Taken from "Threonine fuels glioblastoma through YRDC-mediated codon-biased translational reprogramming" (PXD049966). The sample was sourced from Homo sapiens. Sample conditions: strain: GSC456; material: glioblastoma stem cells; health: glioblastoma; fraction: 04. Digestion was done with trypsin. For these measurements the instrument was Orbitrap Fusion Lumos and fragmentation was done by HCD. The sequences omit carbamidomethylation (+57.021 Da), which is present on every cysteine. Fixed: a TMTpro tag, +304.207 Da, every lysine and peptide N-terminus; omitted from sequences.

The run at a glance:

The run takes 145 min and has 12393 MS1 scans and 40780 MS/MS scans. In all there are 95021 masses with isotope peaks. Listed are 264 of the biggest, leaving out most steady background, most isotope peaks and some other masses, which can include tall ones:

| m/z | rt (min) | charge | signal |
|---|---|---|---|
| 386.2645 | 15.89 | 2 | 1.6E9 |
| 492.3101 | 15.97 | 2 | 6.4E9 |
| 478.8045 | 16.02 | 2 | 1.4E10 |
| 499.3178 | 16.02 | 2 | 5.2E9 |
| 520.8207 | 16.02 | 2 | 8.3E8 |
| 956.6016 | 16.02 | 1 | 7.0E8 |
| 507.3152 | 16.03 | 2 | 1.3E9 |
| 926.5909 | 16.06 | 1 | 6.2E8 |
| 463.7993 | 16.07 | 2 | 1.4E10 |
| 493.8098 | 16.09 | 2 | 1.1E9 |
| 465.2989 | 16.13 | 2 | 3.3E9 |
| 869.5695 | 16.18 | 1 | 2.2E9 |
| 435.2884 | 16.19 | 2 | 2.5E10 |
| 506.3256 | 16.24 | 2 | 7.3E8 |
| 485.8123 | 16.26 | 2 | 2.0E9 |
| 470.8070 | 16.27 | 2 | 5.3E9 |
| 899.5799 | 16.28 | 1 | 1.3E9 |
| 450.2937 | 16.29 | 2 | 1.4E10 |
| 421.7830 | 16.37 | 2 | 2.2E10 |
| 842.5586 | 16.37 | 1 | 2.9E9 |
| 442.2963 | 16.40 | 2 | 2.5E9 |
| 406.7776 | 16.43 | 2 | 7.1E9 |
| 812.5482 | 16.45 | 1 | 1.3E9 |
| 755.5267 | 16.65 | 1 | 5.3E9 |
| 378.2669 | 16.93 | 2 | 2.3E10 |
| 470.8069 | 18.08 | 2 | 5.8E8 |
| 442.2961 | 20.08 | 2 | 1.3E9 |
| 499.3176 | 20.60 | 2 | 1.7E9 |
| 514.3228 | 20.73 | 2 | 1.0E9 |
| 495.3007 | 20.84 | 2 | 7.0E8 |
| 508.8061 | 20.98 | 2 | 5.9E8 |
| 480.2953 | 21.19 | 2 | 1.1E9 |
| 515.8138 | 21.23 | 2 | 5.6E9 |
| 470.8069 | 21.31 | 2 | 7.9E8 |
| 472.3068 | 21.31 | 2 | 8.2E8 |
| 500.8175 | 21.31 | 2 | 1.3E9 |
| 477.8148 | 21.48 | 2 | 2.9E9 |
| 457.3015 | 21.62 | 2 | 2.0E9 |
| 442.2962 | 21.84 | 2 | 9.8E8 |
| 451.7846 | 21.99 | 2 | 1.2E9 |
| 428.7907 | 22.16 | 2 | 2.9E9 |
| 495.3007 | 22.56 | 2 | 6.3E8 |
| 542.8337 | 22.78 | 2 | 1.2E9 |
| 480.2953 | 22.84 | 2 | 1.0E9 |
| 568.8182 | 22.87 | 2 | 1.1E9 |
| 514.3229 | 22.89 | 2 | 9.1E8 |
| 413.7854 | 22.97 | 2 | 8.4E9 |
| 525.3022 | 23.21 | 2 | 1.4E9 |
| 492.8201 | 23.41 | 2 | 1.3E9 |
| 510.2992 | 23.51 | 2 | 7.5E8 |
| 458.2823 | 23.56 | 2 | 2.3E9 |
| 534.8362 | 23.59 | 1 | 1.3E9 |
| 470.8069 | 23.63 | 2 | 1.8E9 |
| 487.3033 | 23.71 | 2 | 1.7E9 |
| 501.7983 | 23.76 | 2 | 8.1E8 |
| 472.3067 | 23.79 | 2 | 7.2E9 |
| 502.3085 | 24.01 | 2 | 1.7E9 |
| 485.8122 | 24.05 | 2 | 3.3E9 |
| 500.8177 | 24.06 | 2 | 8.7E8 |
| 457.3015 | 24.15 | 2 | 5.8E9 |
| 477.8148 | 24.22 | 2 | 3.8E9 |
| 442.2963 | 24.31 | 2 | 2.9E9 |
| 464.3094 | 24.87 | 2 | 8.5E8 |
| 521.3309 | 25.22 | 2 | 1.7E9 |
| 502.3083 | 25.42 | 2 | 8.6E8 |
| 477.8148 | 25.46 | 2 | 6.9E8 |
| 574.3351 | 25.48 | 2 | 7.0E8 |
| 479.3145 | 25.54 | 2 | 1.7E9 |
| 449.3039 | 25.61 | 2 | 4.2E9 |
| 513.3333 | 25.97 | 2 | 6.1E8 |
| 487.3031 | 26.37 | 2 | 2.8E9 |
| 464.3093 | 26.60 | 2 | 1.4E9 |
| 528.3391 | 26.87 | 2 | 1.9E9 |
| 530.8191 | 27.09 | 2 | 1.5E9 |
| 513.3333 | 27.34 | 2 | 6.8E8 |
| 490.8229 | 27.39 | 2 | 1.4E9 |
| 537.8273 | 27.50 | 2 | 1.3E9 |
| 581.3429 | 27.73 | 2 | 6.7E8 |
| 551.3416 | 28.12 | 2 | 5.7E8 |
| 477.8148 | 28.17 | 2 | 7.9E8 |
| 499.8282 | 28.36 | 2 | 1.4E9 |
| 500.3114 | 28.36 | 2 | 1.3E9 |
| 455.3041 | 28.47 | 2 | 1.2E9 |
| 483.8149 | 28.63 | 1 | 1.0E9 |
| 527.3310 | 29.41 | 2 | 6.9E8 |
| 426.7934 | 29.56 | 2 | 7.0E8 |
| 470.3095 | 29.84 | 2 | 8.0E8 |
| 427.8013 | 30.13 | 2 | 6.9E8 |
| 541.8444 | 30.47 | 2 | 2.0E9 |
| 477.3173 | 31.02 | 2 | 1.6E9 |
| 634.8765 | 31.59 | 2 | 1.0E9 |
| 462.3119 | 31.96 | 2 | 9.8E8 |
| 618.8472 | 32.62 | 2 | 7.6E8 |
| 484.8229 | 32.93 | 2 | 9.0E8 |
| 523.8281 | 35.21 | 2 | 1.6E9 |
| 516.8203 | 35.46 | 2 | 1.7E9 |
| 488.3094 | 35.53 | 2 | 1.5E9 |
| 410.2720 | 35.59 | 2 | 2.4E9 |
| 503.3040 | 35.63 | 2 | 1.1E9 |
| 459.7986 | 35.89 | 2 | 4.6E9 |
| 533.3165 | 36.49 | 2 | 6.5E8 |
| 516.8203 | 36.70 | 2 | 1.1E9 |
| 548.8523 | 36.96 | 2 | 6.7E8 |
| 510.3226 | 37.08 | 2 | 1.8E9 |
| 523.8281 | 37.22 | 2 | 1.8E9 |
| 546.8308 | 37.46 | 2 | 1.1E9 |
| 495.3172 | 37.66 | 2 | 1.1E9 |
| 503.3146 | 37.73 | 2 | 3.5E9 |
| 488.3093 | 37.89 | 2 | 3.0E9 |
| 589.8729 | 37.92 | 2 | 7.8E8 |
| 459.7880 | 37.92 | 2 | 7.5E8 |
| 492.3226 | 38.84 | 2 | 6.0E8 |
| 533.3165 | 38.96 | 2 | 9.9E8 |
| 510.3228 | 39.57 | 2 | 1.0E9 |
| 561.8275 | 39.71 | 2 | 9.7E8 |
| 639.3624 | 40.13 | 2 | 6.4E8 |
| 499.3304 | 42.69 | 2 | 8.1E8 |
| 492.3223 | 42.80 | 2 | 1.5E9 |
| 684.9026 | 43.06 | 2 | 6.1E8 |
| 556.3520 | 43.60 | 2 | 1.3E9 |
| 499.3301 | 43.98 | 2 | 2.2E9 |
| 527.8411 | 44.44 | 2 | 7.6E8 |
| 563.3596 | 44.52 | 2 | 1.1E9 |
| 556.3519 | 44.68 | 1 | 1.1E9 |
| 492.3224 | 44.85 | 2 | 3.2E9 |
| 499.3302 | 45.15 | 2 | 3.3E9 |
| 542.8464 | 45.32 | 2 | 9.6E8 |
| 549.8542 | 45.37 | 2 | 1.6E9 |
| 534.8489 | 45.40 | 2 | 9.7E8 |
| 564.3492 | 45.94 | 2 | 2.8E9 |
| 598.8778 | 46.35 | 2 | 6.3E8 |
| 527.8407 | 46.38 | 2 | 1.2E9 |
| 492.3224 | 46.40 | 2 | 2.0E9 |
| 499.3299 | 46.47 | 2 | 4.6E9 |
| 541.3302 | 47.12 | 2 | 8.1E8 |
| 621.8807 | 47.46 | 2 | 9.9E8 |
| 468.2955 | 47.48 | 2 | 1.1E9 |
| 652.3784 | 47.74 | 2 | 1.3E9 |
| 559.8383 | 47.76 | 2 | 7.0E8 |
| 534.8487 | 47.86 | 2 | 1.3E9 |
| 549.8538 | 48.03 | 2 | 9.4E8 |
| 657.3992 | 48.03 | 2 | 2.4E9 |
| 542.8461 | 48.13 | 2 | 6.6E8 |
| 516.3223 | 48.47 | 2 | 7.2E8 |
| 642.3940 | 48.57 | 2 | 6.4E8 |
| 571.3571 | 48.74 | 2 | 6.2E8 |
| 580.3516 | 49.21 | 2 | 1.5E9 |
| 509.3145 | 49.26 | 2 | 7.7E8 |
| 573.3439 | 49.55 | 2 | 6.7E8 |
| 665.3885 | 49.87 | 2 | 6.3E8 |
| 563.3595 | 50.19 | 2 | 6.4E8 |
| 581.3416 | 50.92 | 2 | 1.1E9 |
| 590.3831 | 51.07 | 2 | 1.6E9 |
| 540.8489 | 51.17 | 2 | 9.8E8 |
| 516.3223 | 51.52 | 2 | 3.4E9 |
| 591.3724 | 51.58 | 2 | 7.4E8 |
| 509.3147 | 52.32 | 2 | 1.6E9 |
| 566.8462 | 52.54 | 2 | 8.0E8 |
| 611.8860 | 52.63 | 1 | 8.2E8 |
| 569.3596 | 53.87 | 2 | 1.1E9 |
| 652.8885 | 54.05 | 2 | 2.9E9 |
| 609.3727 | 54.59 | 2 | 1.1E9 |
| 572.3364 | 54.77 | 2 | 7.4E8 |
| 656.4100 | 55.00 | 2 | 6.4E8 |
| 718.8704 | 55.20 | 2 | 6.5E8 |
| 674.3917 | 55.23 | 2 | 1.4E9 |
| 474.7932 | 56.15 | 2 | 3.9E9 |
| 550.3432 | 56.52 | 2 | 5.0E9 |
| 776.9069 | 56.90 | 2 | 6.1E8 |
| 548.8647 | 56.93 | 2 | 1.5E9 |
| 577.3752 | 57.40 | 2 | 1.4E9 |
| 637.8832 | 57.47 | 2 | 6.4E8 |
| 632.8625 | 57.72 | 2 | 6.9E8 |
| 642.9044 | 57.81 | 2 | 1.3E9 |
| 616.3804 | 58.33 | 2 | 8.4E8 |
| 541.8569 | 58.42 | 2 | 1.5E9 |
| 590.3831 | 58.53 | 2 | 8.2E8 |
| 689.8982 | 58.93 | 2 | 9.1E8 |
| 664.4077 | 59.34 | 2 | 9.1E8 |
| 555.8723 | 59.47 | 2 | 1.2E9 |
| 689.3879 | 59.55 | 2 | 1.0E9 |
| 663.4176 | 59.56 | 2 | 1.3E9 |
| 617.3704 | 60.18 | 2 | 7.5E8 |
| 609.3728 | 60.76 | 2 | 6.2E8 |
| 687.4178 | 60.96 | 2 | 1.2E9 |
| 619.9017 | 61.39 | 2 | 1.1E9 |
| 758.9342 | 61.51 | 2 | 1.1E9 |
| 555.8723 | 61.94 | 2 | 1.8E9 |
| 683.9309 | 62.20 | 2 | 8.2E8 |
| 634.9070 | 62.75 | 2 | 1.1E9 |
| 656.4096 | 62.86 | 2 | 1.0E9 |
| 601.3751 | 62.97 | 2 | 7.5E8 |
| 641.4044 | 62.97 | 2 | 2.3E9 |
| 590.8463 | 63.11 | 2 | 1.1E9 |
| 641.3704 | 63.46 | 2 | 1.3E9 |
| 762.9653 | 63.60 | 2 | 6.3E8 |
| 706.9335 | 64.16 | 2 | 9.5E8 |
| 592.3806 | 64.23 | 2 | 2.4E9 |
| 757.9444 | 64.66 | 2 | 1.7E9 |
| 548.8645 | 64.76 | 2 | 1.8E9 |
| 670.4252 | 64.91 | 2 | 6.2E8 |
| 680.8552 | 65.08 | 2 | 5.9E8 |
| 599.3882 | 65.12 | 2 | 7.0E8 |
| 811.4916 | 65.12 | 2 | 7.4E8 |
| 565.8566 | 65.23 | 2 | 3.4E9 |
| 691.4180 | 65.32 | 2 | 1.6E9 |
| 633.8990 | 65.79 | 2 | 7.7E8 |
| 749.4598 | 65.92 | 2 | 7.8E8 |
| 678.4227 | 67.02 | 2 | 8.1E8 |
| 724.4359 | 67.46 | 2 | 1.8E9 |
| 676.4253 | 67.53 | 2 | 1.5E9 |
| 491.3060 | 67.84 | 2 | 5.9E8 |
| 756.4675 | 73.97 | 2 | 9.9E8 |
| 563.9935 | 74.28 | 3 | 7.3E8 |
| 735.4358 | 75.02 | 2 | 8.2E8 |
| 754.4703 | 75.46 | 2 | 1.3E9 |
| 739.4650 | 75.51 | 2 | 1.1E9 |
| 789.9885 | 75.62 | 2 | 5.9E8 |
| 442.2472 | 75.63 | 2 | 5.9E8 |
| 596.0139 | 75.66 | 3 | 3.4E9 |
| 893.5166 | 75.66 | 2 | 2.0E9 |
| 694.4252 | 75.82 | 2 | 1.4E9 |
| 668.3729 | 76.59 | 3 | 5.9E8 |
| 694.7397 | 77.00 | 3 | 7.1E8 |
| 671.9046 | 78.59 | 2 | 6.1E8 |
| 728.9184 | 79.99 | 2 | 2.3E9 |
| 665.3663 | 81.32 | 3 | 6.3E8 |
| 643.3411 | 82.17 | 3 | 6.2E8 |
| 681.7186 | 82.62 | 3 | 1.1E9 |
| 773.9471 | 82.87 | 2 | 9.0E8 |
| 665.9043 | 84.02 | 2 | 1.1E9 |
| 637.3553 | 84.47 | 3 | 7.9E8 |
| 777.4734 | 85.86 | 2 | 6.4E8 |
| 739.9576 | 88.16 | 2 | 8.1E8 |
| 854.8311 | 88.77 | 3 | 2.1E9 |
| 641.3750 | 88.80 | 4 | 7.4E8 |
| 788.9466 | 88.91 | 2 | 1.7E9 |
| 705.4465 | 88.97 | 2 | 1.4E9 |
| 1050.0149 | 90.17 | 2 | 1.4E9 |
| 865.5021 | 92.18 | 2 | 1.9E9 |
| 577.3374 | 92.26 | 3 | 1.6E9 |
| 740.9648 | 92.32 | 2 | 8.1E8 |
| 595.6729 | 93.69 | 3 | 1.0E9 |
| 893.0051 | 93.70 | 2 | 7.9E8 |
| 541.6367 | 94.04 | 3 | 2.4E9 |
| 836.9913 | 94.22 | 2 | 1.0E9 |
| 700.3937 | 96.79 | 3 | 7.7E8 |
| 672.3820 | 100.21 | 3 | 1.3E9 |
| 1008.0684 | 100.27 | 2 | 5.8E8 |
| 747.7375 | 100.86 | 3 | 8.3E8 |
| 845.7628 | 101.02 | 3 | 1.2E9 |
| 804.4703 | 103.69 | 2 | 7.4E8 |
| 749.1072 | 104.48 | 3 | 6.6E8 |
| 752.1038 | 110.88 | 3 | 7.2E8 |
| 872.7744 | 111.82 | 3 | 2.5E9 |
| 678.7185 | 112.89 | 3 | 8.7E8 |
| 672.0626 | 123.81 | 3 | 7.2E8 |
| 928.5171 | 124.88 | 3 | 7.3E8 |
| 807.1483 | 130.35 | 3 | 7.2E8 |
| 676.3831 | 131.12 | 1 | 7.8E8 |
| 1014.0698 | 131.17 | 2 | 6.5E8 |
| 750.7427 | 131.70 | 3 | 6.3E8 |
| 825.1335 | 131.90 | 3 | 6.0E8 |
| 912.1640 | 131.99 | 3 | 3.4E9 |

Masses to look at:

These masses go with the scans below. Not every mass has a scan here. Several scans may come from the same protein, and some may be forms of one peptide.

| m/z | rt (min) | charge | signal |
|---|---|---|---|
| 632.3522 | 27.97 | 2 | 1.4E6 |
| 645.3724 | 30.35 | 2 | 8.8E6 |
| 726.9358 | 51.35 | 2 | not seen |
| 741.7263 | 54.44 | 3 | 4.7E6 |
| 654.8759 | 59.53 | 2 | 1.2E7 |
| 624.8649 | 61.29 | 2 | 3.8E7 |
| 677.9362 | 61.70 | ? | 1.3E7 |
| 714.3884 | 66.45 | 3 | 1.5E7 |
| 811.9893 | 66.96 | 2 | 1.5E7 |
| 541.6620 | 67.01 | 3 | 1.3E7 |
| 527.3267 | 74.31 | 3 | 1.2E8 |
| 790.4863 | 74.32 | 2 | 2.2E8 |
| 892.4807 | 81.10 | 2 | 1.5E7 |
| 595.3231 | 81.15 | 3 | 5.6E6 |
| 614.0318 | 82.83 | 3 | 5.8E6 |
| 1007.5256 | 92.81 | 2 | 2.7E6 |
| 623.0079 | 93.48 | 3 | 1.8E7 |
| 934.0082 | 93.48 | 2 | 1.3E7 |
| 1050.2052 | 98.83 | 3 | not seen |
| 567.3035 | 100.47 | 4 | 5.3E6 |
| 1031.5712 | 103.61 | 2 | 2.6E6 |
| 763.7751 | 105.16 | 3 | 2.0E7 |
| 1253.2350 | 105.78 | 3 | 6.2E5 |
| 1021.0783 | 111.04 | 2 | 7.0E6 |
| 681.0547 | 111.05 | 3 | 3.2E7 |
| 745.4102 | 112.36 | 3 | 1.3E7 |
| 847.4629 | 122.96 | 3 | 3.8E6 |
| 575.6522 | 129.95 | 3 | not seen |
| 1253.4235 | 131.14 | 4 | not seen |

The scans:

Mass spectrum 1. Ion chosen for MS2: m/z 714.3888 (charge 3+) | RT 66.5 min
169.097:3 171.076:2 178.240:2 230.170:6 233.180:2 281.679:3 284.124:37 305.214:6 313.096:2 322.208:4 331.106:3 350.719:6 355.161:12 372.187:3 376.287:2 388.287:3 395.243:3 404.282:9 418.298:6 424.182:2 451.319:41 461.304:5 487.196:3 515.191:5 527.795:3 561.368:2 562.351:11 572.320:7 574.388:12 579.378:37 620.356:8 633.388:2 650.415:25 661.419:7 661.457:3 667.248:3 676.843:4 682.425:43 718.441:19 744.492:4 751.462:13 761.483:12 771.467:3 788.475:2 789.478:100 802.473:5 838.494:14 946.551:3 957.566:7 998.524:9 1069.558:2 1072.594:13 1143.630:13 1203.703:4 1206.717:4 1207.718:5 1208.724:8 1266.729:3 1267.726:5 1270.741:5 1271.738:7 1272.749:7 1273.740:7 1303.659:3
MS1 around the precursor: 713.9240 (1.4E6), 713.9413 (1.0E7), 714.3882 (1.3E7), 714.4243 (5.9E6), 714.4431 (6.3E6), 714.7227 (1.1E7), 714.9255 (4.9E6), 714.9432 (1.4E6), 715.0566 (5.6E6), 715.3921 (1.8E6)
Annotated peaks: y1 = 451.319 | y2 = 579.378 | y3 = 650.415 | y4 = 751.462 | y5 = 838.494 | y6 = 998.524 | y7 = 1069.558 | y10++ = 676.843 | b1 = 404.282 | b2 = 461.304 | b3 = 574.388 | b4 = 661.419 | b5 = 718.441 | b6 = 789.478 | b8 = 957.566 | b9 = 1072.594 | b10 = 1143.630 | b11 = 1303.659 | y2-H2O = 561.368 | y2-NH3 = 562.351 | y2-NH3++ = 281.679 | y3-NH3 = 633.388 | b6-H2O = 771.467 | a1 = 376.287 | a6 = 761.483 | int. AP = 169.097 | int. PAD = 284.124 | int. APAD = 355.161 | int. PADAC = 515.191 | whole tag = 305.214
ID: VGLSGAPADACSTAQK
Confidence in the match: confident, 99%

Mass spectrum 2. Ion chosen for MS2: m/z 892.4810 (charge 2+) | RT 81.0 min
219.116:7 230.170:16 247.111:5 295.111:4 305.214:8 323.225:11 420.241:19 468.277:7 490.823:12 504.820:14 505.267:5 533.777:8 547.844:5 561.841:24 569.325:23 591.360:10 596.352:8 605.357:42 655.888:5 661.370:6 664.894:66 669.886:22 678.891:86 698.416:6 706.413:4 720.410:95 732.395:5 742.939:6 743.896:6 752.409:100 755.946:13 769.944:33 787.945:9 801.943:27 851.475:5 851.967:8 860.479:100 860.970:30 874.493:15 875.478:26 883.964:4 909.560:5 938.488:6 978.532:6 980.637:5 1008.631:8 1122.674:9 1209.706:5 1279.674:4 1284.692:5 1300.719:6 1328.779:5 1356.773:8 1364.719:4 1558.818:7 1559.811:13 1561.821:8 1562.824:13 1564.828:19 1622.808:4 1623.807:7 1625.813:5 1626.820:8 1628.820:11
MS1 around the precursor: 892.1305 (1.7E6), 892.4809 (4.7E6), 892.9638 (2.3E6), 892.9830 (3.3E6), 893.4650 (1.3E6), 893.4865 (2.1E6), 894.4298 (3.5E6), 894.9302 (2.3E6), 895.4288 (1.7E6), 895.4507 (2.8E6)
Annotated peaks: y9 = 1364.719 | b1 = 420.241 | b3 = 909.560 | b4 = 1008.631 | b5 = 1122.674 | b5++ = 561.841 | b6 = 1209.706 | b6++ = 605.357 | b7 = 1356.773 | b7++ = 678.891 | b8++ = 752.409 | b9++ = 801.943 | y9-CH4SO = 1300.719 | b6-H2O++ = 596.352 | b7-H2O++ = 669.886 | b8-NH3++ = 743.896 | a4 = 980.637 | a7 = 1328.779 | precursor-CH4SO++ = 860.479 | precursor-NH3++ = 883.964 | whole tag = 305.214
ID: DKGVNSFM[+15.9949]VY
Confidence in the match: confident, 99%

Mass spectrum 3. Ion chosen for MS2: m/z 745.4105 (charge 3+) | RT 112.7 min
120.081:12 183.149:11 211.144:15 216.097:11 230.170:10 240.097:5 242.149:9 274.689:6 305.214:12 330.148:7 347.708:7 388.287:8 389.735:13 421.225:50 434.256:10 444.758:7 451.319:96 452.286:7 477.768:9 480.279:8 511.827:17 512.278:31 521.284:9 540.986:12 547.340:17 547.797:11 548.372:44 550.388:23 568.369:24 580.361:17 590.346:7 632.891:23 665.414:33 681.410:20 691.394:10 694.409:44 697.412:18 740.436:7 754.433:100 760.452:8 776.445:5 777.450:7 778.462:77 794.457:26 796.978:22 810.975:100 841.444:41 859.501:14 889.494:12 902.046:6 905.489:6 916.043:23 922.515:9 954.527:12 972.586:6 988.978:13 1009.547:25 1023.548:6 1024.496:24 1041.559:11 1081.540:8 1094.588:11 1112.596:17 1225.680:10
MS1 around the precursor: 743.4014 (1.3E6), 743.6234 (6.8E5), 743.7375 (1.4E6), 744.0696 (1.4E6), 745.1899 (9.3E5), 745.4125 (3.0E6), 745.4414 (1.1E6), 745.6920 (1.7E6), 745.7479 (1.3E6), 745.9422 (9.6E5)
Annotated peaks: y1 = 451.319 | y2 = 550.388 | y3 = 665.414 | y4 = 794.457 | y5 = 922.515 | y6 = 1009.547 | b1 = 434.256 | b2 = 547.340 | b3 = 694.409 | b4 = 841.444 | b5 = 954.527 | b6 = 1041.559 | b7 = 1112.596 | b8 = 1225.680 | y4-H2O = 776.445 | y5-NH3 = 905.489 | b4-CH4SO = 777.450 | b6-H2O = 1023.548 | b7-H2O = 1094.588 | immonium F = 120.081 | whole tag = 305.214
ID: EIFM[+15.9949]LSALSQEDVK
Confidence in the match: confident, 99%

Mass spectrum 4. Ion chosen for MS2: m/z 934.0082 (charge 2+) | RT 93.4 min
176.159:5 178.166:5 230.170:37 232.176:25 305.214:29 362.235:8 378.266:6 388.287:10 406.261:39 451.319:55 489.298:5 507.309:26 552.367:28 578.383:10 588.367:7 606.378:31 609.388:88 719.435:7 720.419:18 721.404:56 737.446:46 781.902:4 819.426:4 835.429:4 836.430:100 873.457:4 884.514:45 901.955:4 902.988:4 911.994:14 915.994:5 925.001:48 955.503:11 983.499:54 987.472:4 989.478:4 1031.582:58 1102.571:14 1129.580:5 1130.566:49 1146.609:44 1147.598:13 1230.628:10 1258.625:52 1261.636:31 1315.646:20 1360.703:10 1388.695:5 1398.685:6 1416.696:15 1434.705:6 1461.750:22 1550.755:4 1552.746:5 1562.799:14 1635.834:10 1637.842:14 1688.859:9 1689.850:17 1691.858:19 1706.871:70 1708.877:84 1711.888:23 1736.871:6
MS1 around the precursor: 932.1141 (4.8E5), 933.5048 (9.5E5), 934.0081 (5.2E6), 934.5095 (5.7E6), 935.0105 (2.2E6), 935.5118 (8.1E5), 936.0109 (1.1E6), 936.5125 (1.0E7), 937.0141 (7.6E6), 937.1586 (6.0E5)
Annotated peaks: y1 = 451.319 | y2 = 552.367 | y3 = 609.388 | y4 = 737.446 | y5 = 884.514 | y6 = 1031.582 | y7 = 1146.609 | y8 = 1261.636 | y9 = 1360.703 | y10 = 1461.750 | b1 = 406.261 | b2 = 507.309 | b3 = 606.378 | b4 = 721.404 | b5 = 836.430 | b6 = 983.499 | b7 = 1130.566 | b8 = 1258.625 | b9 = 1315.646 | b10 = 1416.696 | y4-H2O = 719.435 | y4-NH3 = 720.419 | y7-NH3 = 1129.580 | b2-H2O = 489.298 | b3-H2O = 588.367 | b10-H2O = 1398.685 | a1 = 378.266 | a3 = 578.383 | a6 = 955.503 | a7 = 1102.571 | a8 = 1230.628 | a10 = 1388.695 | precursor-H2O++ = 925.001 | whole tag = 305.214
ID: TTVDDFFQGTK
Confidence in the match: confident, 99%

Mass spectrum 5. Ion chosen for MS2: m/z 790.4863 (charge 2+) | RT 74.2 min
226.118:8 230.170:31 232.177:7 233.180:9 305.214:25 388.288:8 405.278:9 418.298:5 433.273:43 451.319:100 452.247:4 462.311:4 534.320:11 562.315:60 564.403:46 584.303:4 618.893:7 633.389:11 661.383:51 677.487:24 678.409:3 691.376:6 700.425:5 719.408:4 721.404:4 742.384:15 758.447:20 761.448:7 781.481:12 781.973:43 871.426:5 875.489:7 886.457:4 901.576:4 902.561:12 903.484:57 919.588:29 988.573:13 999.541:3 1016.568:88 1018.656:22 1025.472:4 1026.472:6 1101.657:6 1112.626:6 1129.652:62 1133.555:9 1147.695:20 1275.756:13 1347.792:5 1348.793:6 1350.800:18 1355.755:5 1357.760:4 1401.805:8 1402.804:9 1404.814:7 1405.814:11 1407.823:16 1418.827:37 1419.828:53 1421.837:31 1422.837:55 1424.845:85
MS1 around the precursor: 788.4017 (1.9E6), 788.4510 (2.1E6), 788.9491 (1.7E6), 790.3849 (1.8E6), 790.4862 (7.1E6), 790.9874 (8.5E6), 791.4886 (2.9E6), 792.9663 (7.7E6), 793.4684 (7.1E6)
Annotated peaks: y1 = 451.319 | y2 = 564.403 | y3 = 677.487 | y5 = 919.588 | y6 = 1018.656 | y7 = 1147.695 | b1 = 433.273 | b2 = 562.315 | b3 = 661.383 | b5 = 903.484 | b6 = 1016.568 | b7 = 1129.652 | y5-NH3 = 902.561 | b5-NH3 = 886.457 | b6-NH3 = 999.541 | b7-NH3 = 1112.626 | a1 = 405.278 | a2 = 534.320 | a3 = 633.389 | a5 = 875.489 | a6 = 988.573 | a7 = 1101.657 | precursor-H2O++ = 781.481 | precursor-NH3++ = 781.973 | whole tag = 305.214
ID: QEVQNLIK
Confidence in the match: confident, 99%

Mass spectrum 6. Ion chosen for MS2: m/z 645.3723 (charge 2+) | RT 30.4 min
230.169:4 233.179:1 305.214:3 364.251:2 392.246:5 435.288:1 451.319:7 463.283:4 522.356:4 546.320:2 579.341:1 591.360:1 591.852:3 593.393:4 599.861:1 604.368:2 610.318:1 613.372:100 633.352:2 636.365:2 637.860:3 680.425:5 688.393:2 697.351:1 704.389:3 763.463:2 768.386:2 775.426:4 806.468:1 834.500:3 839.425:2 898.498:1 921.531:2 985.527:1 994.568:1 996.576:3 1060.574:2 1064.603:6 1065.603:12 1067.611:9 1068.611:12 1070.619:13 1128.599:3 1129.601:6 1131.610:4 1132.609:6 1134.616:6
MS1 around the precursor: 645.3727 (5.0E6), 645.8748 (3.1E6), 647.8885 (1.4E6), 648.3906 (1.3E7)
Annotated peaks: no ion series assigned
ID: not identified

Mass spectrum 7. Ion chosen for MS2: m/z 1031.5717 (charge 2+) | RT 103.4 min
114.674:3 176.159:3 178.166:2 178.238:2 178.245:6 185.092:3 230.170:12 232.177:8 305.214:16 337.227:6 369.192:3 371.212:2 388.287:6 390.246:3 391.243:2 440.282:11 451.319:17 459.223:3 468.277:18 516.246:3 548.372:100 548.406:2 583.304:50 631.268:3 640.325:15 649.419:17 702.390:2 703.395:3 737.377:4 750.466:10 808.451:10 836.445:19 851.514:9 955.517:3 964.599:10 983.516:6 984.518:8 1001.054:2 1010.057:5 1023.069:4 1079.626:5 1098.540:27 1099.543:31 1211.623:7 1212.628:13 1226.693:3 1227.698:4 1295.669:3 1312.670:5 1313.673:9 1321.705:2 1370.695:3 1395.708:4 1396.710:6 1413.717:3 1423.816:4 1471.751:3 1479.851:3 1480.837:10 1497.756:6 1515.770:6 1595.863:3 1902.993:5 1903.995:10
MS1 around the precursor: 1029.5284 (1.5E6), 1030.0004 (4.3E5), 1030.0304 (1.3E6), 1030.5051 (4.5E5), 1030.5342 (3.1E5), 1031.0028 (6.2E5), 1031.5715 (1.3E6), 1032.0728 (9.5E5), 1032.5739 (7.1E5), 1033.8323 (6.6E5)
Annotated peaks: y1 = 451.319 | y2 = 548.372 | y3 = 649.419 | y4 = 750.466 | y5 = 851.514 | y6 = 964.599 | y7 = 1079.626 | y8 = 1226.693 | b1 = 468.277 | b2 = 583.304 | b3 = 640.325 | b4 = 737.377 | b5 = 836.445 | b6 = 983.516 | b7 = 1098.540 | b8 = 1211.623 | b9 = 1312.670 | b10 = 1413.717 | y10-NH3++ = 703.395 | b10-H2O = 1395.708 | a1 = 440.282 | a5 = 808.451 | a6 = 955.517 | int. PVFD = 459.223 | whole tag = 305.214 | b6 M+1 = 984.518 | b7 M+1 = 1099.543 | y8 M+1 = 1227.698
ID: YDGPVFDLTTTPK
Confidence in the match: confident, 99%

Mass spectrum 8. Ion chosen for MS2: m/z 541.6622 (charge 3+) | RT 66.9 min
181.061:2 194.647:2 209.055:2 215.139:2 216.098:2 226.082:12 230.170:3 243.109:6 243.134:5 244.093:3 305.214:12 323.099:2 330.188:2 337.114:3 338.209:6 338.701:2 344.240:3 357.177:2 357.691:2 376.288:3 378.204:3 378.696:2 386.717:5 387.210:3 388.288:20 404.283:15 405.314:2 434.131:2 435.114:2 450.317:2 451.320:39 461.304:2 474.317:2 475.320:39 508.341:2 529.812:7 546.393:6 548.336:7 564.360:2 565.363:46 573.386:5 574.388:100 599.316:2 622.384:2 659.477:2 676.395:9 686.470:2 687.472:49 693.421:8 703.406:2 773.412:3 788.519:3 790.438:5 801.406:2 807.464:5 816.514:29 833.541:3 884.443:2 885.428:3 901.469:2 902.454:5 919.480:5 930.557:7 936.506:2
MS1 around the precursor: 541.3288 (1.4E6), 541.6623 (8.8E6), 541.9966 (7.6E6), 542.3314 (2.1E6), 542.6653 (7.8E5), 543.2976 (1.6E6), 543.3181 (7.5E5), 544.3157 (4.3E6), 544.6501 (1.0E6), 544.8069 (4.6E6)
Annotated peaks: y1 = 451.320 | y2 = 565.363 | y3 = 693.421 | y4 = 807.464 | y5 = 936.506 | b1 = 404.283 | b2 = 475.320 | b3 = 574.388 | b4 = 687.472 | b5 = 816.514 | b6 = 930.557 | y2-NH3 = 548.336 | y3-NH3 = 676.395 | y3-NH3++ = 338.701 | y4-NH3 = 790.438 | y5-NH3 = 919.480 | a1 = 376.288 | a3 = 546.393 | a4 = 659.477 | a5 = 788.519 | int. LE-CO = 215.139 | int. EN-CO = 216.098 | int. EN-H2O = 226.082 | int. NQ = 243.109 | int. LE = 243.134 | int. EN = 244.093 | int. LEN = 357.177 | whole tag = 305.214
ID: VAVLENQNK
Confidence in the match: confident, 99%

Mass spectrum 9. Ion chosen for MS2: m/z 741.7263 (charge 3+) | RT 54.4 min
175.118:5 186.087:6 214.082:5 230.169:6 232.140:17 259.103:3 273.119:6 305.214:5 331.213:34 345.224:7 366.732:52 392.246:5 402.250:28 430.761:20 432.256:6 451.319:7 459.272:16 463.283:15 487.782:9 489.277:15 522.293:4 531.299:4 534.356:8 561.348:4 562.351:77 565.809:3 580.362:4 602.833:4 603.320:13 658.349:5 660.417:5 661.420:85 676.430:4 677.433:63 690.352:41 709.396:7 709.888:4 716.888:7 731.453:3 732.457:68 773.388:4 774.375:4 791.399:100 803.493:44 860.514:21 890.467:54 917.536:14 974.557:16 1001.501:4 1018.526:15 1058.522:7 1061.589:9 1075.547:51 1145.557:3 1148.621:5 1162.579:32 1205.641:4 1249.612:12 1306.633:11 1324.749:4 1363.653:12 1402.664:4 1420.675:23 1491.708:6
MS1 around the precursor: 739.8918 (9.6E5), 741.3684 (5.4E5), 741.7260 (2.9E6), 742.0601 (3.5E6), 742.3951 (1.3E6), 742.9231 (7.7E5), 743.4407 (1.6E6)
Annotated peaks: y1 = 175.118 | y2 = 232.140 | y3 = 345.224 | y4 = 432.256 | y5 = 489.277 | y6 = 603.320 | y7 = 690.352 | y8 = 791.399 | y9 = 890.467 | y10 = 1018.526 | y11 = 1075.547 | y12 = 1162.579 | y13 = 1249.612 | y14 = 1306.633 | y15 = 1363.653 | y16 = 1420.675 | y17 = 1491.708 | b1 = 392.246 | b2 = 463.283 | b3 = 562.351 | b4 = 661.420 | b5 = 732.457 | b6 = 803.493 | b7 = 860.514 | b8 = 917.536 | b9 = 974.557 | b10 = 1061.589 | b11 = 1148.621 | b12 = 1205.641 | y8-H2O = 773.388 | y8-NH3 = 774.375 | y10-NH3 = 1001.501 | y11-NH3 = 1058.522 | y12-NH3 = 1145.557 | y16-H2O = 1402.664 | a3 = 534.356 | int. GQ = 186.087 | int. SNG = 259.103 | int. SGQ = 273.119 | whole tag = 305.214
ID: SAVVAAGGGSSGQVTSNGSIGR
Confidence in the match: confident, 99%

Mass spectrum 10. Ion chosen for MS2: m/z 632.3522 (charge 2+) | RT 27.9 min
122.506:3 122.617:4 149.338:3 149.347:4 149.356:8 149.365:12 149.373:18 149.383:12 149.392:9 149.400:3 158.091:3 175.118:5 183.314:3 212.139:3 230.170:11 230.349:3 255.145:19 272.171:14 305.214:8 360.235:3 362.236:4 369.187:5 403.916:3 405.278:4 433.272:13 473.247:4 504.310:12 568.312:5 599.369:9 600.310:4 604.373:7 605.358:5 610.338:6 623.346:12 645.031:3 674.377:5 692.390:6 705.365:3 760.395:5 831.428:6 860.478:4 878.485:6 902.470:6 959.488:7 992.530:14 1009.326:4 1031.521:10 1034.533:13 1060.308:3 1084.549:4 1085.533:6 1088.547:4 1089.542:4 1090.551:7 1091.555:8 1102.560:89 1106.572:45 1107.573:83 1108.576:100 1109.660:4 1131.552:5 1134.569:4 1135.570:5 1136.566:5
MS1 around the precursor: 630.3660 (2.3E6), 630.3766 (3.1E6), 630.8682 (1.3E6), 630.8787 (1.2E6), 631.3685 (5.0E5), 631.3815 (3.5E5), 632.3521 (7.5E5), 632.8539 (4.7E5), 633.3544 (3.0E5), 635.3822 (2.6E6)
Annotated peaks: y1 = 175.118 | y2 = 272.171 | y4 = 473.247 | y7 = 760.395 | y8 = 831.428 | y9 = 902.470 | b1 = 362.236 | b2 = 433.272 | b3 = 504.310 | b4 = 605.358 | b5 = 692.390 | b7 = 878.485 | b8 = 992.530 | y1-NH3 = 158.091 | y2-NH3 = 255.145 | y3-NH3 = 369.187 | b5-H2O = 674.377 | b7-H2O = 860.478 | a2 = 405.278 | precursor-H2O++ = 623.346 | whole tag = 305.214
ID: GAATSVSNPR
Confidence in the match: confident, 99%

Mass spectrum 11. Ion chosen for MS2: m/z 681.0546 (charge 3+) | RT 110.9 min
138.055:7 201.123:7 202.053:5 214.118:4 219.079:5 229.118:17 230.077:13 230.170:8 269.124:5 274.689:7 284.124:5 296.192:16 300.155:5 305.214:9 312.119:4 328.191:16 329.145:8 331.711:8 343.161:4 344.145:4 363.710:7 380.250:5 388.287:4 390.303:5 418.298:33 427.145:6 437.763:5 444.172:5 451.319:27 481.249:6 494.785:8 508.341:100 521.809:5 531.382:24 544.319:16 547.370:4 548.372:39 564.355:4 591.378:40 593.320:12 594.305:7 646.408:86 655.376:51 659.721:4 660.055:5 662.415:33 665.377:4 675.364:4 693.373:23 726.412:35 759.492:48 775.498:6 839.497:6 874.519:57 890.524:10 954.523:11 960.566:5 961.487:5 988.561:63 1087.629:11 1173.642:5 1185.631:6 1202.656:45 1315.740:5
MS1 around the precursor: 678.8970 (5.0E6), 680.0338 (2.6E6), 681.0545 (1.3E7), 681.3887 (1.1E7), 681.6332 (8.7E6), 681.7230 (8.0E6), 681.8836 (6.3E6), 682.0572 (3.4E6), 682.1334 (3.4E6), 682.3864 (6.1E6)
Annotated peaks: y1 = 451.319 | y2 = 508.341 | y3 = 655.376 | y3++ = 328.191 | y4 = 726.412 | y4++ = 363.710 | y5 = 839.497 | y6 = 954.523 | b1 = 418.298 | b2 = 531.382 | b3 = 646.408 | b4 = 759.492 | b5 = 874.519 | b6 = 988.561 | b7 = 1087.629 | b8 = 1202.656 | b9 = 1315.740 | y3-CH4SO = 591.378 | y3-CH4SO++ = 296.192 | y4-CH4SO = 662.415 | y4-CH4SO++ = 331.711 | y5-CH4SO = 775.498 | y6-CH4SO = 890.524 | b8-NH3 = 1185.631 | a1 = 390.303 | a6 = 960.566 | precursor-CH4SO+++ = 659.721 | int. LD-CO = 201.123 | int. NV = 214.118 | int. AM[+15.9949] = 219.079 | int. LD = 229.118 | int. DN = 230.077 | int. DLA = 300.155 | int. DNV = 329.145 | int. IDN = 343.161 | int. DID = 344.145 | int. DNVD = 444.172 | whole tag = 305.214 | precursor-CH4SO+++ M+1 = 660.055
ID: ILDIDNVDLAM[+15.9949]GK
Confidence in the match: confident, 99%

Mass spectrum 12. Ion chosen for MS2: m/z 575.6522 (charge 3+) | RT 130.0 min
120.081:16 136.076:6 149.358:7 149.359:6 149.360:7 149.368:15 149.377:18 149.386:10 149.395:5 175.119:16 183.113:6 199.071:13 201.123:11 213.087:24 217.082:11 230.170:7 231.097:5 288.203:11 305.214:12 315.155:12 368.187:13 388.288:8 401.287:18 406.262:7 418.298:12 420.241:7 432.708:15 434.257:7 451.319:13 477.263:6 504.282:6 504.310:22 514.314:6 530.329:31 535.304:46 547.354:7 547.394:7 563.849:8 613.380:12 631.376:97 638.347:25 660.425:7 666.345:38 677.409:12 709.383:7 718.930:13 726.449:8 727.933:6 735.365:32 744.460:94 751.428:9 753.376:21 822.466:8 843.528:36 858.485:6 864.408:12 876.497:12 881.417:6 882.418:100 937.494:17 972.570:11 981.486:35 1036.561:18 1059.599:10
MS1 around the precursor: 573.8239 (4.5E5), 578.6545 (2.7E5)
Annotated peaks: y1 = 175.119 | y2 = 288.203 | y3 = 401.287 | y4 = 530.329 | y5 = 631.376 | y6 = 744.460 | y7 = 843.528 | y8 = 972.570 | y9 = 1059.599 | b1 = 406.262 | b2 = 535.304 | b3 = 666.345 | b4 = 753.376 | b5 = 882.418 | b6 = 981.486 | y6-H2O = 726.449 | b4-H2O = 735.365 | b5-H2O = 864.408 | a3 = 638.347 | int. SE-H2O = 199.071 | int. TE-H2O = 213.087 | int. SE = 217.082 | int. TE = 231.097 | whole tag = 305.214
ID: TEMSEVLTEILR
Confidence in the match: confident, 99%

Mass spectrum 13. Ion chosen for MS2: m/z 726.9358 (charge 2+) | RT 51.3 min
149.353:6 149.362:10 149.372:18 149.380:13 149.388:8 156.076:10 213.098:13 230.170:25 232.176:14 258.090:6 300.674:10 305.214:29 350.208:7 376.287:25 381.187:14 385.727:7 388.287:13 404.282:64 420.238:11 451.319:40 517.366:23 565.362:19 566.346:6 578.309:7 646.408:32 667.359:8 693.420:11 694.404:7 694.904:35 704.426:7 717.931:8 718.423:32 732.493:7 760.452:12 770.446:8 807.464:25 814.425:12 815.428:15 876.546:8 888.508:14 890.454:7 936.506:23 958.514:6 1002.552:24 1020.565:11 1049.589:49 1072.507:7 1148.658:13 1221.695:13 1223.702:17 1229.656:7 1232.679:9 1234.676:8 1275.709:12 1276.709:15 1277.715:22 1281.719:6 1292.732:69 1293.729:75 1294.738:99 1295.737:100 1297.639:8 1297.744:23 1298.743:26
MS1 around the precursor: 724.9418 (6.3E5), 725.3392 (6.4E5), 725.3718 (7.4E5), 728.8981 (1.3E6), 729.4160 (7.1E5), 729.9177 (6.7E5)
Compared with scan 8, the neutral mass is about 170.11 Da lighter. Recurring here: that scan's b1, y1, y2, y3, y4 and y5. Shifted by that mass: that scan's b4 to 517.366 (b2 here), b5 to 646.408 (b3 here), b6 to 760.452 (b4 here).
Annotated peaks: y1 = 451.319 | y2 = 565.362 | y3 = 693.420 | y4 = 807.464 | y5 = 936.506 | y6 = 1049.589 | b1 = 404.282 | b2 = 517.366 | b3 = 646.408 | b4 = 760.452 | b5 = 888.508 | b6 = 1002.552 | a1 = 376.287 | precursor-H2O++ = 717.931 | precursor-NH3++ = 718.423 | whole tag = 305.214
ID: VLENQNK
Confidence in the match: confident, 99%

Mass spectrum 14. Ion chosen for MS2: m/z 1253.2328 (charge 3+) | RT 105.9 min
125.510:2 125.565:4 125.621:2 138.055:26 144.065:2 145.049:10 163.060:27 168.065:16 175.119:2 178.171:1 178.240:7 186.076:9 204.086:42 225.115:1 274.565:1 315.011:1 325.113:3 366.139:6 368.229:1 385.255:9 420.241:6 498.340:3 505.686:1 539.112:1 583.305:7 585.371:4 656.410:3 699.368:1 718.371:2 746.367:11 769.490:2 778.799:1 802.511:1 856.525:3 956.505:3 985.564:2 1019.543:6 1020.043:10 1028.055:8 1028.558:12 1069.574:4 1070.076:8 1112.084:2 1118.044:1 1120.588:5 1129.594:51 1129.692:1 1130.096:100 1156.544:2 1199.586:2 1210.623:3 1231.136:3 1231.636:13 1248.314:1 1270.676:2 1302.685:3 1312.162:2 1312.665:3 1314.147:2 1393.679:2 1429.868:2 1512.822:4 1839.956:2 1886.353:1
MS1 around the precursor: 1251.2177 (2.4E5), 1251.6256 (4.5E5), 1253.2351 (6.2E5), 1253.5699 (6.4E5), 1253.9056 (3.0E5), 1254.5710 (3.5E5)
Annotated peaks: y1 = 175.119 | y3 = 385.255 | y4 = 498.340 | y5 = 585.371 | y6 = 656.410 | y7 = 769.490 | y8 = 856.525 | y9 = 985.564 | b1 = 420.241 | b2 = 583.305 | b3 = 746.367 | b5 = 956.505 | b7 = 1199.586 | y3-NH3 = 368.229 | a3 = 718.371 | HexNAc fragment oxonium = 138.055 | HexNAc fragment oxonium = 144.065 | HexNAc-2H2O oxonium = 168.065 | HexNAc-H2O oxonium = 186.076 | HexNAc oxonium = 204.086 | HexHexNAc oxonium = 366.139 | Y0++ = 1028.055 | Y1++ = 1129.594 | Y2++ = 1231.136 | Y3++ = 1312.162 | Y0++ M+1 = 1028.558 | Y1++ M+1 = 1130.096 | Y3++ M+1 = 1312.665
ID: DYYPIN[+1702.5813]ESLASLPLR
Confidence in the match: probable, 90%

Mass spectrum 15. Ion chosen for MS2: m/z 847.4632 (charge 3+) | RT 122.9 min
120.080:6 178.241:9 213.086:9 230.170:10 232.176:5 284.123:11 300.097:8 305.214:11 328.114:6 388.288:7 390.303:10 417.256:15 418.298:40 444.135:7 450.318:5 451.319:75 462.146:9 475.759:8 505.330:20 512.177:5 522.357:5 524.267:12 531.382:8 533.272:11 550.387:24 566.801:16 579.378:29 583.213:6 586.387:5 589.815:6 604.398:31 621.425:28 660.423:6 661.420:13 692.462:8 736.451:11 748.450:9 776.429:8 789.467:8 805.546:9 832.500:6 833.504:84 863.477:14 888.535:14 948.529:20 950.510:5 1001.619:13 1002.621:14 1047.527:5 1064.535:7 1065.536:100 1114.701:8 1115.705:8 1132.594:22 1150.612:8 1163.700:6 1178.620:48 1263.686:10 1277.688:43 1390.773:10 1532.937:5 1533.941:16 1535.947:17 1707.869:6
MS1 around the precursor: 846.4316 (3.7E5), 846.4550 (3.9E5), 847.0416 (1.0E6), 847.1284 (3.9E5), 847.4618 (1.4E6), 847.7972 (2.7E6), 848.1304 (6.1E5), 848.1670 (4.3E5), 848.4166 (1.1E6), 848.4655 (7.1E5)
Annotated peaks: y1 = 451.319 | y2 = 550.387 | y3 = 621.425 | y4 = 736.451 | y5 = 833.504 | y5++ = 417.256 | y6 = 948.529 | y7 = 1150.612 | y8 = 1263.686 | b1 = 418.298 | b2 = 505.330 | b3 = 604.398 | b4 = 661.420 | b5 = 748.450 | b6 = 863.477 | b7 = 950.510 | b8 = 1065.536 | b9 = 1178.620 | b10 = 1277.688 | b11 = 1390.773 | b13 = 1707.869 | y7-H2O = 1132.594 | y7-H2O++ = 566.801 | b3-H2O = 586.387 | b8-H2O = 1047.527 | a1 = 390.303 | int. DP = 213.086 | int. PDA = 284.123 | int. DPD = 328.114 | whole tag = 305.214
ID: ISVGSDSDLVIW[+15.9949]DPDAVK
Confidence in the match: probable, 90%

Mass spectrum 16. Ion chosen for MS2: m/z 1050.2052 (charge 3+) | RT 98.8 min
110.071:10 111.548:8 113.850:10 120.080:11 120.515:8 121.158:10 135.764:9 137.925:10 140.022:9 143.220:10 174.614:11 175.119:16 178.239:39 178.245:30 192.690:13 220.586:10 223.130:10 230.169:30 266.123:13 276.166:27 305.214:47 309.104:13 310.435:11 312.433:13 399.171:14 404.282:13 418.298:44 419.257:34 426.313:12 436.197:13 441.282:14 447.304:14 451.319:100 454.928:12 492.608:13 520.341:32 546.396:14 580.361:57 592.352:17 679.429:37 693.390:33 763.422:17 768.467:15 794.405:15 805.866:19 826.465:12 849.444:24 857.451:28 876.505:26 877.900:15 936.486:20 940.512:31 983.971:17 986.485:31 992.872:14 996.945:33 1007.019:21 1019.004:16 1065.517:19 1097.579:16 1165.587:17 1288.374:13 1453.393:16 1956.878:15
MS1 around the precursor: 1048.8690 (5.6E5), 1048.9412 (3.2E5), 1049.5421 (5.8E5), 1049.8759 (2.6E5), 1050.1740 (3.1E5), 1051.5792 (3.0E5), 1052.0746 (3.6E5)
Annotated peaks: no ion series assigned
ID: unidentified

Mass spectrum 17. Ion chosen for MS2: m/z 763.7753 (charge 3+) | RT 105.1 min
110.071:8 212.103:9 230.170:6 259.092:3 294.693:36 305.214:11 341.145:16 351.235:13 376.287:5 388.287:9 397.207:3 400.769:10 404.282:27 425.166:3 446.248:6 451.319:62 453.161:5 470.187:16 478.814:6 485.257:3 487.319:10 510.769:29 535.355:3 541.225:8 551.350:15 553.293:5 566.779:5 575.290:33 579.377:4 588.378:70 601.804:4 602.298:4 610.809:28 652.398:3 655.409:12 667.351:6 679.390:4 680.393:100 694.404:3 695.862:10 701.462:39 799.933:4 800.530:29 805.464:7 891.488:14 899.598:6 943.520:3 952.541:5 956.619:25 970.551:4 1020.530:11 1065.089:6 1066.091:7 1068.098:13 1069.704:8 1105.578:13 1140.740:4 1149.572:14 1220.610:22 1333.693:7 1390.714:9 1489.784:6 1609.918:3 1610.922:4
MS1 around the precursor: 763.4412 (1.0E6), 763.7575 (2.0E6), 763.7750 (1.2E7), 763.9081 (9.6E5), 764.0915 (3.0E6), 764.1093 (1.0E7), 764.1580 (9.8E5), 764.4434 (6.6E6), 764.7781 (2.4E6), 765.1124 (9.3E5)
Annotated peaks: y1 = 451.319 | y2 = 588.378 | y2++ = 294.693 | y3 = 701.462 | y3++ = 351.235 | y4 = 800.530 | y4++ = 400.769 | y5 = 899.598 | y6 = 956.619 | y6++ = 478.814 | y7 = 1069.704 | y7++ = 535.355 | y8 = 1140.740 | y12 = 1609.918 | y12++ = 805.464 | y14++ = 943.520 | b1 = 404.282 | b2 = 551.350 | b3 = 680.393 | b5 = 891.488 | b6 = 1020.530 | b7 = 1149.572 | b8 = 1220.610 | b9 = 1333.693 | b10 = 1390.714 | b11 = 1489.784 | a1 = 376.287 | a3 = 652.398 | int. PN = 212.103 | int. EE = 259.092 | int. EPN = 341.145 | int. EPNE = 470.187 | int. PNEEA = 541.225 | immonium H = 110.071 | whole tag = 305.214 | y12 M+1 = 1610.922
ID: VFEPNEEALGVVLHK
Confidence in the match: confident, 99%

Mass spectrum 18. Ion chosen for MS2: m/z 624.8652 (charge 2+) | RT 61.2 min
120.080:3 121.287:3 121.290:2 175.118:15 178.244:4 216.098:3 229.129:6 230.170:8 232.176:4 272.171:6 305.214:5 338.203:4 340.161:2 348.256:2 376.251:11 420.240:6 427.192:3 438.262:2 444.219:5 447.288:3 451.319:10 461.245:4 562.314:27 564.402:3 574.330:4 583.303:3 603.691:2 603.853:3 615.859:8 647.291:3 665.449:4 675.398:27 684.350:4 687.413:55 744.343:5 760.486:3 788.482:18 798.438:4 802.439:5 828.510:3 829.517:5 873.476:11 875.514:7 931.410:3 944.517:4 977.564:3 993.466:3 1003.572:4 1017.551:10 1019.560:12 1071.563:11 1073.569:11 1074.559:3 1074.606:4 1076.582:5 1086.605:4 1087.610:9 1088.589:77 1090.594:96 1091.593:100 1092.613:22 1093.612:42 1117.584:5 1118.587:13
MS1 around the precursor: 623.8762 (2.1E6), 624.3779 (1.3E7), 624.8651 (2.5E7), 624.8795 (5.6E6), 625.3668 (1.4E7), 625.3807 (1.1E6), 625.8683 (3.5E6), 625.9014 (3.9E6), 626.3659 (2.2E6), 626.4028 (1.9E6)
Annotated peaks: y1 = 175.118 | y4 = 461.245 | y5 = 574.330 | y6 = 687.413 | y7 = 802.439 | y8 = 873.476 | b1 = 376.251 | b2 = 447.288 | b3 = 562.314 | b4 = 675.398 | b5 = 788.482 | b6 = 875.514 | b7 = 1003.572 | b8 = 1074.606 | y2-NH3 = 229.129 | y4-NH3 = 444.219 | a1 = 348.256 | a5 = 760.486 | precursor-H2O++ = 615.859 | whole tag = 305.214
ID: AADLISQAR
Confidence in the match: confident, 99%

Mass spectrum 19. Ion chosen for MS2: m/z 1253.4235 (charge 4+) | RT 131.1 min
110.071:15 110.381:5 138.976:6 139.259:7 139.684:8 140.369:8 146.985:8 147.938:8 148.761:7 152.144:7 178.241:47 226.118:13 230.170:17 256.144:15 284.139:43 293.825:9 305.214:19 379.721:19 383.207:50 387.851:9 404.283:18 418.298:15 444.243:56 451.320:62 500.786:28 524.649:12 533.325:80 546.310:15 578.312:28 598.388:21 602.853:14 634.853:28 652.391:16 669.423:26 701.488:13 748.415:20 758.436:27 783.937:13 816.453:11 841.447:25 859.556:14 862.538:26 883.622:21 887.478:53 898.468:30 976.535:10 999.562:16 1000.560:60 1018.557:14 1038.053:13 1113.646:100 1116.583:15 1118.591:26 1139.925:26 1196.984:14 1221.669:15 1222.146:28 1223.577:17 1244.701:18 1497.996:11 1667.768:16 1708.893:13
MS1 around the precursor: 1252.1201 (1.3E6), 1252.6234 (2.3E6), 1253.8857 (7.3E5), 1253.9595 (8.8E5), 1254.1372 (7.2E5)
Annotated peaks: y1 = 451.320 | y2 = 883.622 | y25++ = 1708.893 | b1 = 418.298 | b2 = 533.325 | b4 = 758.436 | b5 = 887.478 | b6 = 1000.560 | b7 = 1113.646 | int. PWV = 383.207 | immonium H = 110.071 | whole tag = 305.214
ID: LDPQELLPWVVPNNQGIAQEEALHLIDEM[+15.9949]DLNGDKK
Confidence in the match: probable, 90%

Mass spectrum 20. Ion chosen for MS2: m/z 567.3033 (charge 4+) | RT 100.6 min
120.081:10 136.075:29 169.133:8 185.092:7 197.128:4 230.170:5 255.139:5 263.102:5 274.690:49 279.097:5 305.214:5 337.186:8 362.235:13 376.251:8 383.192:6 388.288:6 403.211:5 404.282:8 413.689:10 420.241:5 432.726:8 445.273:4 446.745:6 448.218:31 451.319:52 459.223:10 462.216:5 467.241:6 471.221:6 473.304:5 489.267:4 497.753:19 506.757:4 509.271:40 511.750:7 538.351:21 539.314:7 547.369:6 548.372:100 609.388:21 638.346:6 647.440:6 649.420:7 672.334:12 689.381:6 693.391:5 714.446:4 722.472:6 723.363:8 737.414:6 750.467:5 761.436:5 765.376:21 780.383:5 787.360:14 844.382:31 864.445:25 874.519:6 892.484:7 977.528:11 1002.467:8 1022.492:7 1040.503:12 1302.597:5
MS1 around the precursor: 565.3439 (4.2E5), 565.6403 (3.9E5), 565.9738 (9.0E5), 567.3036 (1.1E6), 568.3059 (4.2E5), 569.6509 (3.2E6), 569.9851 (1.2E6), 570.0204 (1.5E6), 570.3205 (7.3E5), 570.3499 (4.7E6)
Compared with scan 7, the neutral mass is about 204.06 Da heavier. Shared peaks include that scan's y1, y2, y3 and y4. Shifted by that mass: scan 7's b1 to 672.334 (b3 here), b2 to 787.360 (b4 here), b3 to 844.382 (b5 here), b5 to 1040.503 (b7 here), b7 to 1302.597 (b9 here).
Annotated peaks: y1 = 451.319 | y2 = 548.372 | y2++ = 274.690 | y3 = 649.420 | y4 = 750.467 | b1 = 362.235 | b2 = 509.271 | b3 = 672.334 | b4 = 787.360 | b5 = 844.382 | b7 = 1040.503 | b9 = 1302.597 | b2-CH4SO = 445.273 | b4-CH4SO = 723.363 | b5-CH4SO = 780.383 | b7-H2O = 1022.492 | int. PV-CO = 169.133 | int. PV = 197.128 | int. FD = 263.102 | int. YD = 279.097 | int. PVFD = 459.223 | immonium F = 120.081 | immonium Y = 136.075 | whole tag = 305.214
ID: GM[+15.9949]YDGPVFDLTTTPK
Confidence in the match: confident, 99%
Likely interfering peptide: AEMEVLLASK [z=3] - y2 = 538.351 | y3 = 609.388 | y4 = 722.472 | b4 = 765.376 | b5 = 864.445 | b6 = 977.528

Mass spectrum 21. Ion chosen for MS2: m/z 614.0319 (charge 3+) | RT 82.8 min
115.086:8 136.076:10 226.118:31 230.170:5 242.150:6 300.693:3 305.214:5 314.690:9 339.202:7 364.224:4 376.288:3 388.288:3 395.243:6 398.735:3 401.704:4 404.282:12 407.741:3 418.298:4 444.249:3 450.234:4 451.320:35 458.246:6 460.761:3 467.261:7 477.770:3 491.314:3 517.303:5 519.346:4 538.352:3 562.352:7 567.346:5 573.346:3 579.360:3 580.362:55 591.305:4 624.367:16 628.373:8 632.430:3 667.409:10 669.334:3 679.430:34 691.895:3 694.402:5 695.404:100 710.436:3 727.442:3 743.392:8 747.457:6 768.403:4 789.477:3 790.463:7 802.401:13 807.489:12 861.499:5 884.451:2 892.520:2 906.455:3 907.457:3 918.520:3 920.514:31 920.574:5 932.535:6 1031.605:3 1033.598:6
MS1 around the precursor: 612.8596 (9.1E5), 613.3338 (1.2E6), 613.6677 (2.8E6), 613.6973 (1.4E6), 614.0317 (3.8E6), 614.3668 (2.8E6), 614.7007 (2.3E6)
Annotated peaks: y1 = 451.320 | y2 = 580.362 | y3 = 679.430 | y4 = 807.489 | y5 = 920.574 | y7++ = 573.346 | b1 = 404.282 | b2 = 567.346 | b3 = 624.367 | b4 = 695.404 | b6 = 920.514 | b7 = 1033.598 | y2-H2O = 562.352 | y4-H2O = 789.477 | y4-NH3 = 790.463 | y4-H2O++ = 395.243 | y6-NH3 = 1031.605 | y9-H2O++ = 628.373 | a1 = 376.288 | a4 = 667.409 | a6 = 892.520 | int. PQ = 226.118 | int. QL = 242.150 | int. PQL = 339.202 | int. PQLQ = 467.261 | immonium Y = 136.076 | whole tag = 305.214
ID: VYGAPQLQVEK
Confidence in the match: confident, 99%

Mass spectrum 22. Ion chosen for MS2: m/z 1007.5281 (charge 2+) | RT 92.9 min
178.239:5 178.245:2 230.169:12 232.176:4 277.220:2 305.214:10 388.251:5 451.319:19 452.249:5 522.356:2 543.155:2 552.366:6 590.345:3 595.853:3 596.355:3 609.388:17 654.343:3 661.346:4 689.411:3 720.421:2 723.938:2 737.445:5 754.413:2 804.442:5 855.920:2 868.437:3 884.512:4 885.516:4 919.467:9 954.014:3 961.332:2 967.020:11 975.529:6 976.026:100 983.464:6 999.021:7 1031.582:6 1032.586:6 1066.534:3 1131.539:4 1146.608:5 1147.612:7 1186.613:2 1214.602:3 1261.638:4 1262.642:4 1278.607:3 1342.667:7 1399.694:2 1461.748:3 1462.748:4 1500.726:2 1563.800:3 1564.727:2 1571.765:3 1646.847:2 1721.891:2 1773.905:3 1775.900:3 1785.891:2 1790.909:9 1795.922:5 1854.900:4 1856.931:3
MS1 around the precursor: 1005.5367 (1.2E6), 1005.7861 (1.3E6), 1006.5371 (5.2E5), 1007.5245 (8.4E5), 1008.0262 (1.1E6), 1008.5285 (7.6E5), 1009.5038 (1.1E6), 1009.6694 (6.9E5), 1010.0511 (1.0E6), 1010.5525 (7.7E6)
Against scan 4, this peptide measures about 147.04 Da heavier. The peaks in common include scan 4's y2, y3, y4, y5, y6, y7, y8 and y10. Shifted by that mass: scan 4's b2 to 654.343 (b3 here), b4 to 868.437 (b5 here), b5 to 983.464 (b6 here).
Annotated peaks: y1 = 451.319 | y2 = 552.366 | y3 = 609.388 | y4 = 737.445 | y5 = 884.512 | y6 = 1031.582 | y7 = 1146.608 | y8 = 1261.638 | y10 = 1461.748 | b1 = 452.249 | b3 = 654.343 | b5 = 868.437 | b6 = 983.464 | y4-NH3 = 720.421 | b3-CH4SO = 590.345 | b4-CH4SO = 689.411 | b5-CH4SO = 804.442 | b6-CH4SO = 919.467 | b7-CH4SO = 1066.534 | precursor-CH4SO++ = 975.529 | whole tag = 305.214 | y5 M+1 = 885.516 | y6 M+1 = 1032.586 | y7 M+1 = 1147.612 | y8 M+1 = 1262.642 | y10 M+1 = 1462.748
ID: M[+15.9949]TTVDDFFQGTK
Confidence in the match: confident, 99%

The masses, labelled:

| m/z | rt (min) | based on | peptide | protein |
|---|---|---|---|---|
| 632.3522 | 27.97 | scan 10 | GAATSVSNPR | CMAS |
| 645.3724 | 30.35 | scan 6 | unknown | - |
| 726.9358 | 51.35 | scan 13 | VLENQNK | CREB1 (or a close relative) |
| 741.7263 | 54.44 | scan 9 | SAVVAAGGGSSGQVTSNGSIGR | CLPTM1 |
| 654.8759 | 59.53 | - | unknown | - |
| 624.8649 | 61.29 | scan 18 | AADLISQAR | DPYSL3 |
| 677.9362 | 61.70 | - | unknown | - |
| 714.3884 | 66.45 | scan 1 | VGLSGAPADACSTAQK | CMAS |
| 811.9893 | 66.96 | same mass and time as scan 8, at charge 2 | VAVLENQNK | CREB1 (or a close relative) |
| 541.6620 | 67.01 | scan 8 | VAVLENQNK | CREB1 (or a close relative) |
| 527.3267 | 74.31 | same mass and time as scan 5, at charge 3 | QEVQNLIK | DPYSL3 |
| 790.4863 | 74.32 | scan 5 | QEVQNLIK | DPYSL3 |
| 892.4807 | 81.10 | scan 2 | DKGVNSFM[+15.9949]VY | DPYSL3 |
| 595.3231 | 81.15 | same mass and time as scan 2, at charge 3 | DKGVNSFM[+15.9949]VY | DPYSL3 |
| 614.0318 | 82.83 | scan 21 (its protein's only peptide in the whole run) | VYGAPQLQVEK | MGAT1 (rests on one peptide) |
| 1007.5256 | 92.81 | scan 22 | M[+15.9949]TTVDDFFQGTK | DPYSL3 |
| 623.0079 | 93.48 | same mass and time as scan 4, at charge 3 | TTVDDFFQGTK | DPYSL3 |
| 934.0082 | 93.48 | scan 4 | TTVDDFFQGTK | DPYSL3 |
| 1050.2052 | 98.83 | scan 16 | unknown | - |
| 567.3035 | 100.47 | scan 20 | GM[+15.9949]YDGPVFDLTTTPK | DPYSL3 |
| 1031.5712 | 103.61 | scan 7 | YDGPVFDLTTTPK | DPYSL3 |
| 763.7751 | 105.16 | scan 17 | VFEPNEEALGVVLHK | TIMM44 |
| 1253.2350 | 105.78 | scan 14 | DYYPIN[+1702.5813]ESLASLPLR | CLPTM1 |
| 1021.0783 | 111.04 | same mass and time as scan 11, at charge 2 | ILDIDNVDLAM[+15.9949]GK | TIMM44 |
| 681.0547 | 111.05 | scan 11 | ILDIDNVDLAM[+15.9949]GK | TIMM44 |
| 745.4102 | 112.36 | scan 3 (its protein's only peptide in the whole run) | EIFM[+15.9949]LSALSQEDVK | ERAL1 (rests on one peptide) |
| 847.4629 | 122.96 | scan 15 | ISVGSDSDLVIW[+15.9949]DPDAVK | DPYSL3 |
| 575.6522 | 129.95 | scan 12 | TEMSEVLTEILR | TIMM44 |
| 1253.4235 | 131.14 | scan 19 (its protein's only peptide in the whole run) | LDPQELLPWVVPNNQGIAQEEALHLIDEM[+15.9949]DLNGDKK | RCN2 (rests on one peptide) |

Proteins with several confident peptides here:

- Scans 1 and 10: 2 peptides of N-acylneuraminate cytidylyltransferase (CMAS, Q8NFW8). These scans cover residues 7-16 and 384-399 of its 434 residues.
- Scans 2, 4, 5, 7, 15, 18, 20 and 22: 8 peptides of Dihydropyrimidinase-related protein 3 (DPYSL3, Q14195). These scans cover residues 83-94, 150-167, 260-268, 401-418 and 497-511 of its 570 residues.
- Scans 8 and 13: 2 peptides of Cyclic AMP-responsive element-binding protein 1 (CREB1, P16220). These scans cover residues 301-309 of its 327 residues. Each could also come from a close relative.
- Scans 9 and 14: 2 peptides of Putative lipid scramblase CLPTM1 (CLPTM1, O96005). These scans cover residues 12-33 and 290-304 of its 669 residues.
- Scans 11, 12 and 17: 3 peptides of Mitochondrial import inner membrane translocase subunit TIM44 (TIMM44, O43615). These scans cover residues 223-237, 294-305 and 369-381 of its 452 residues.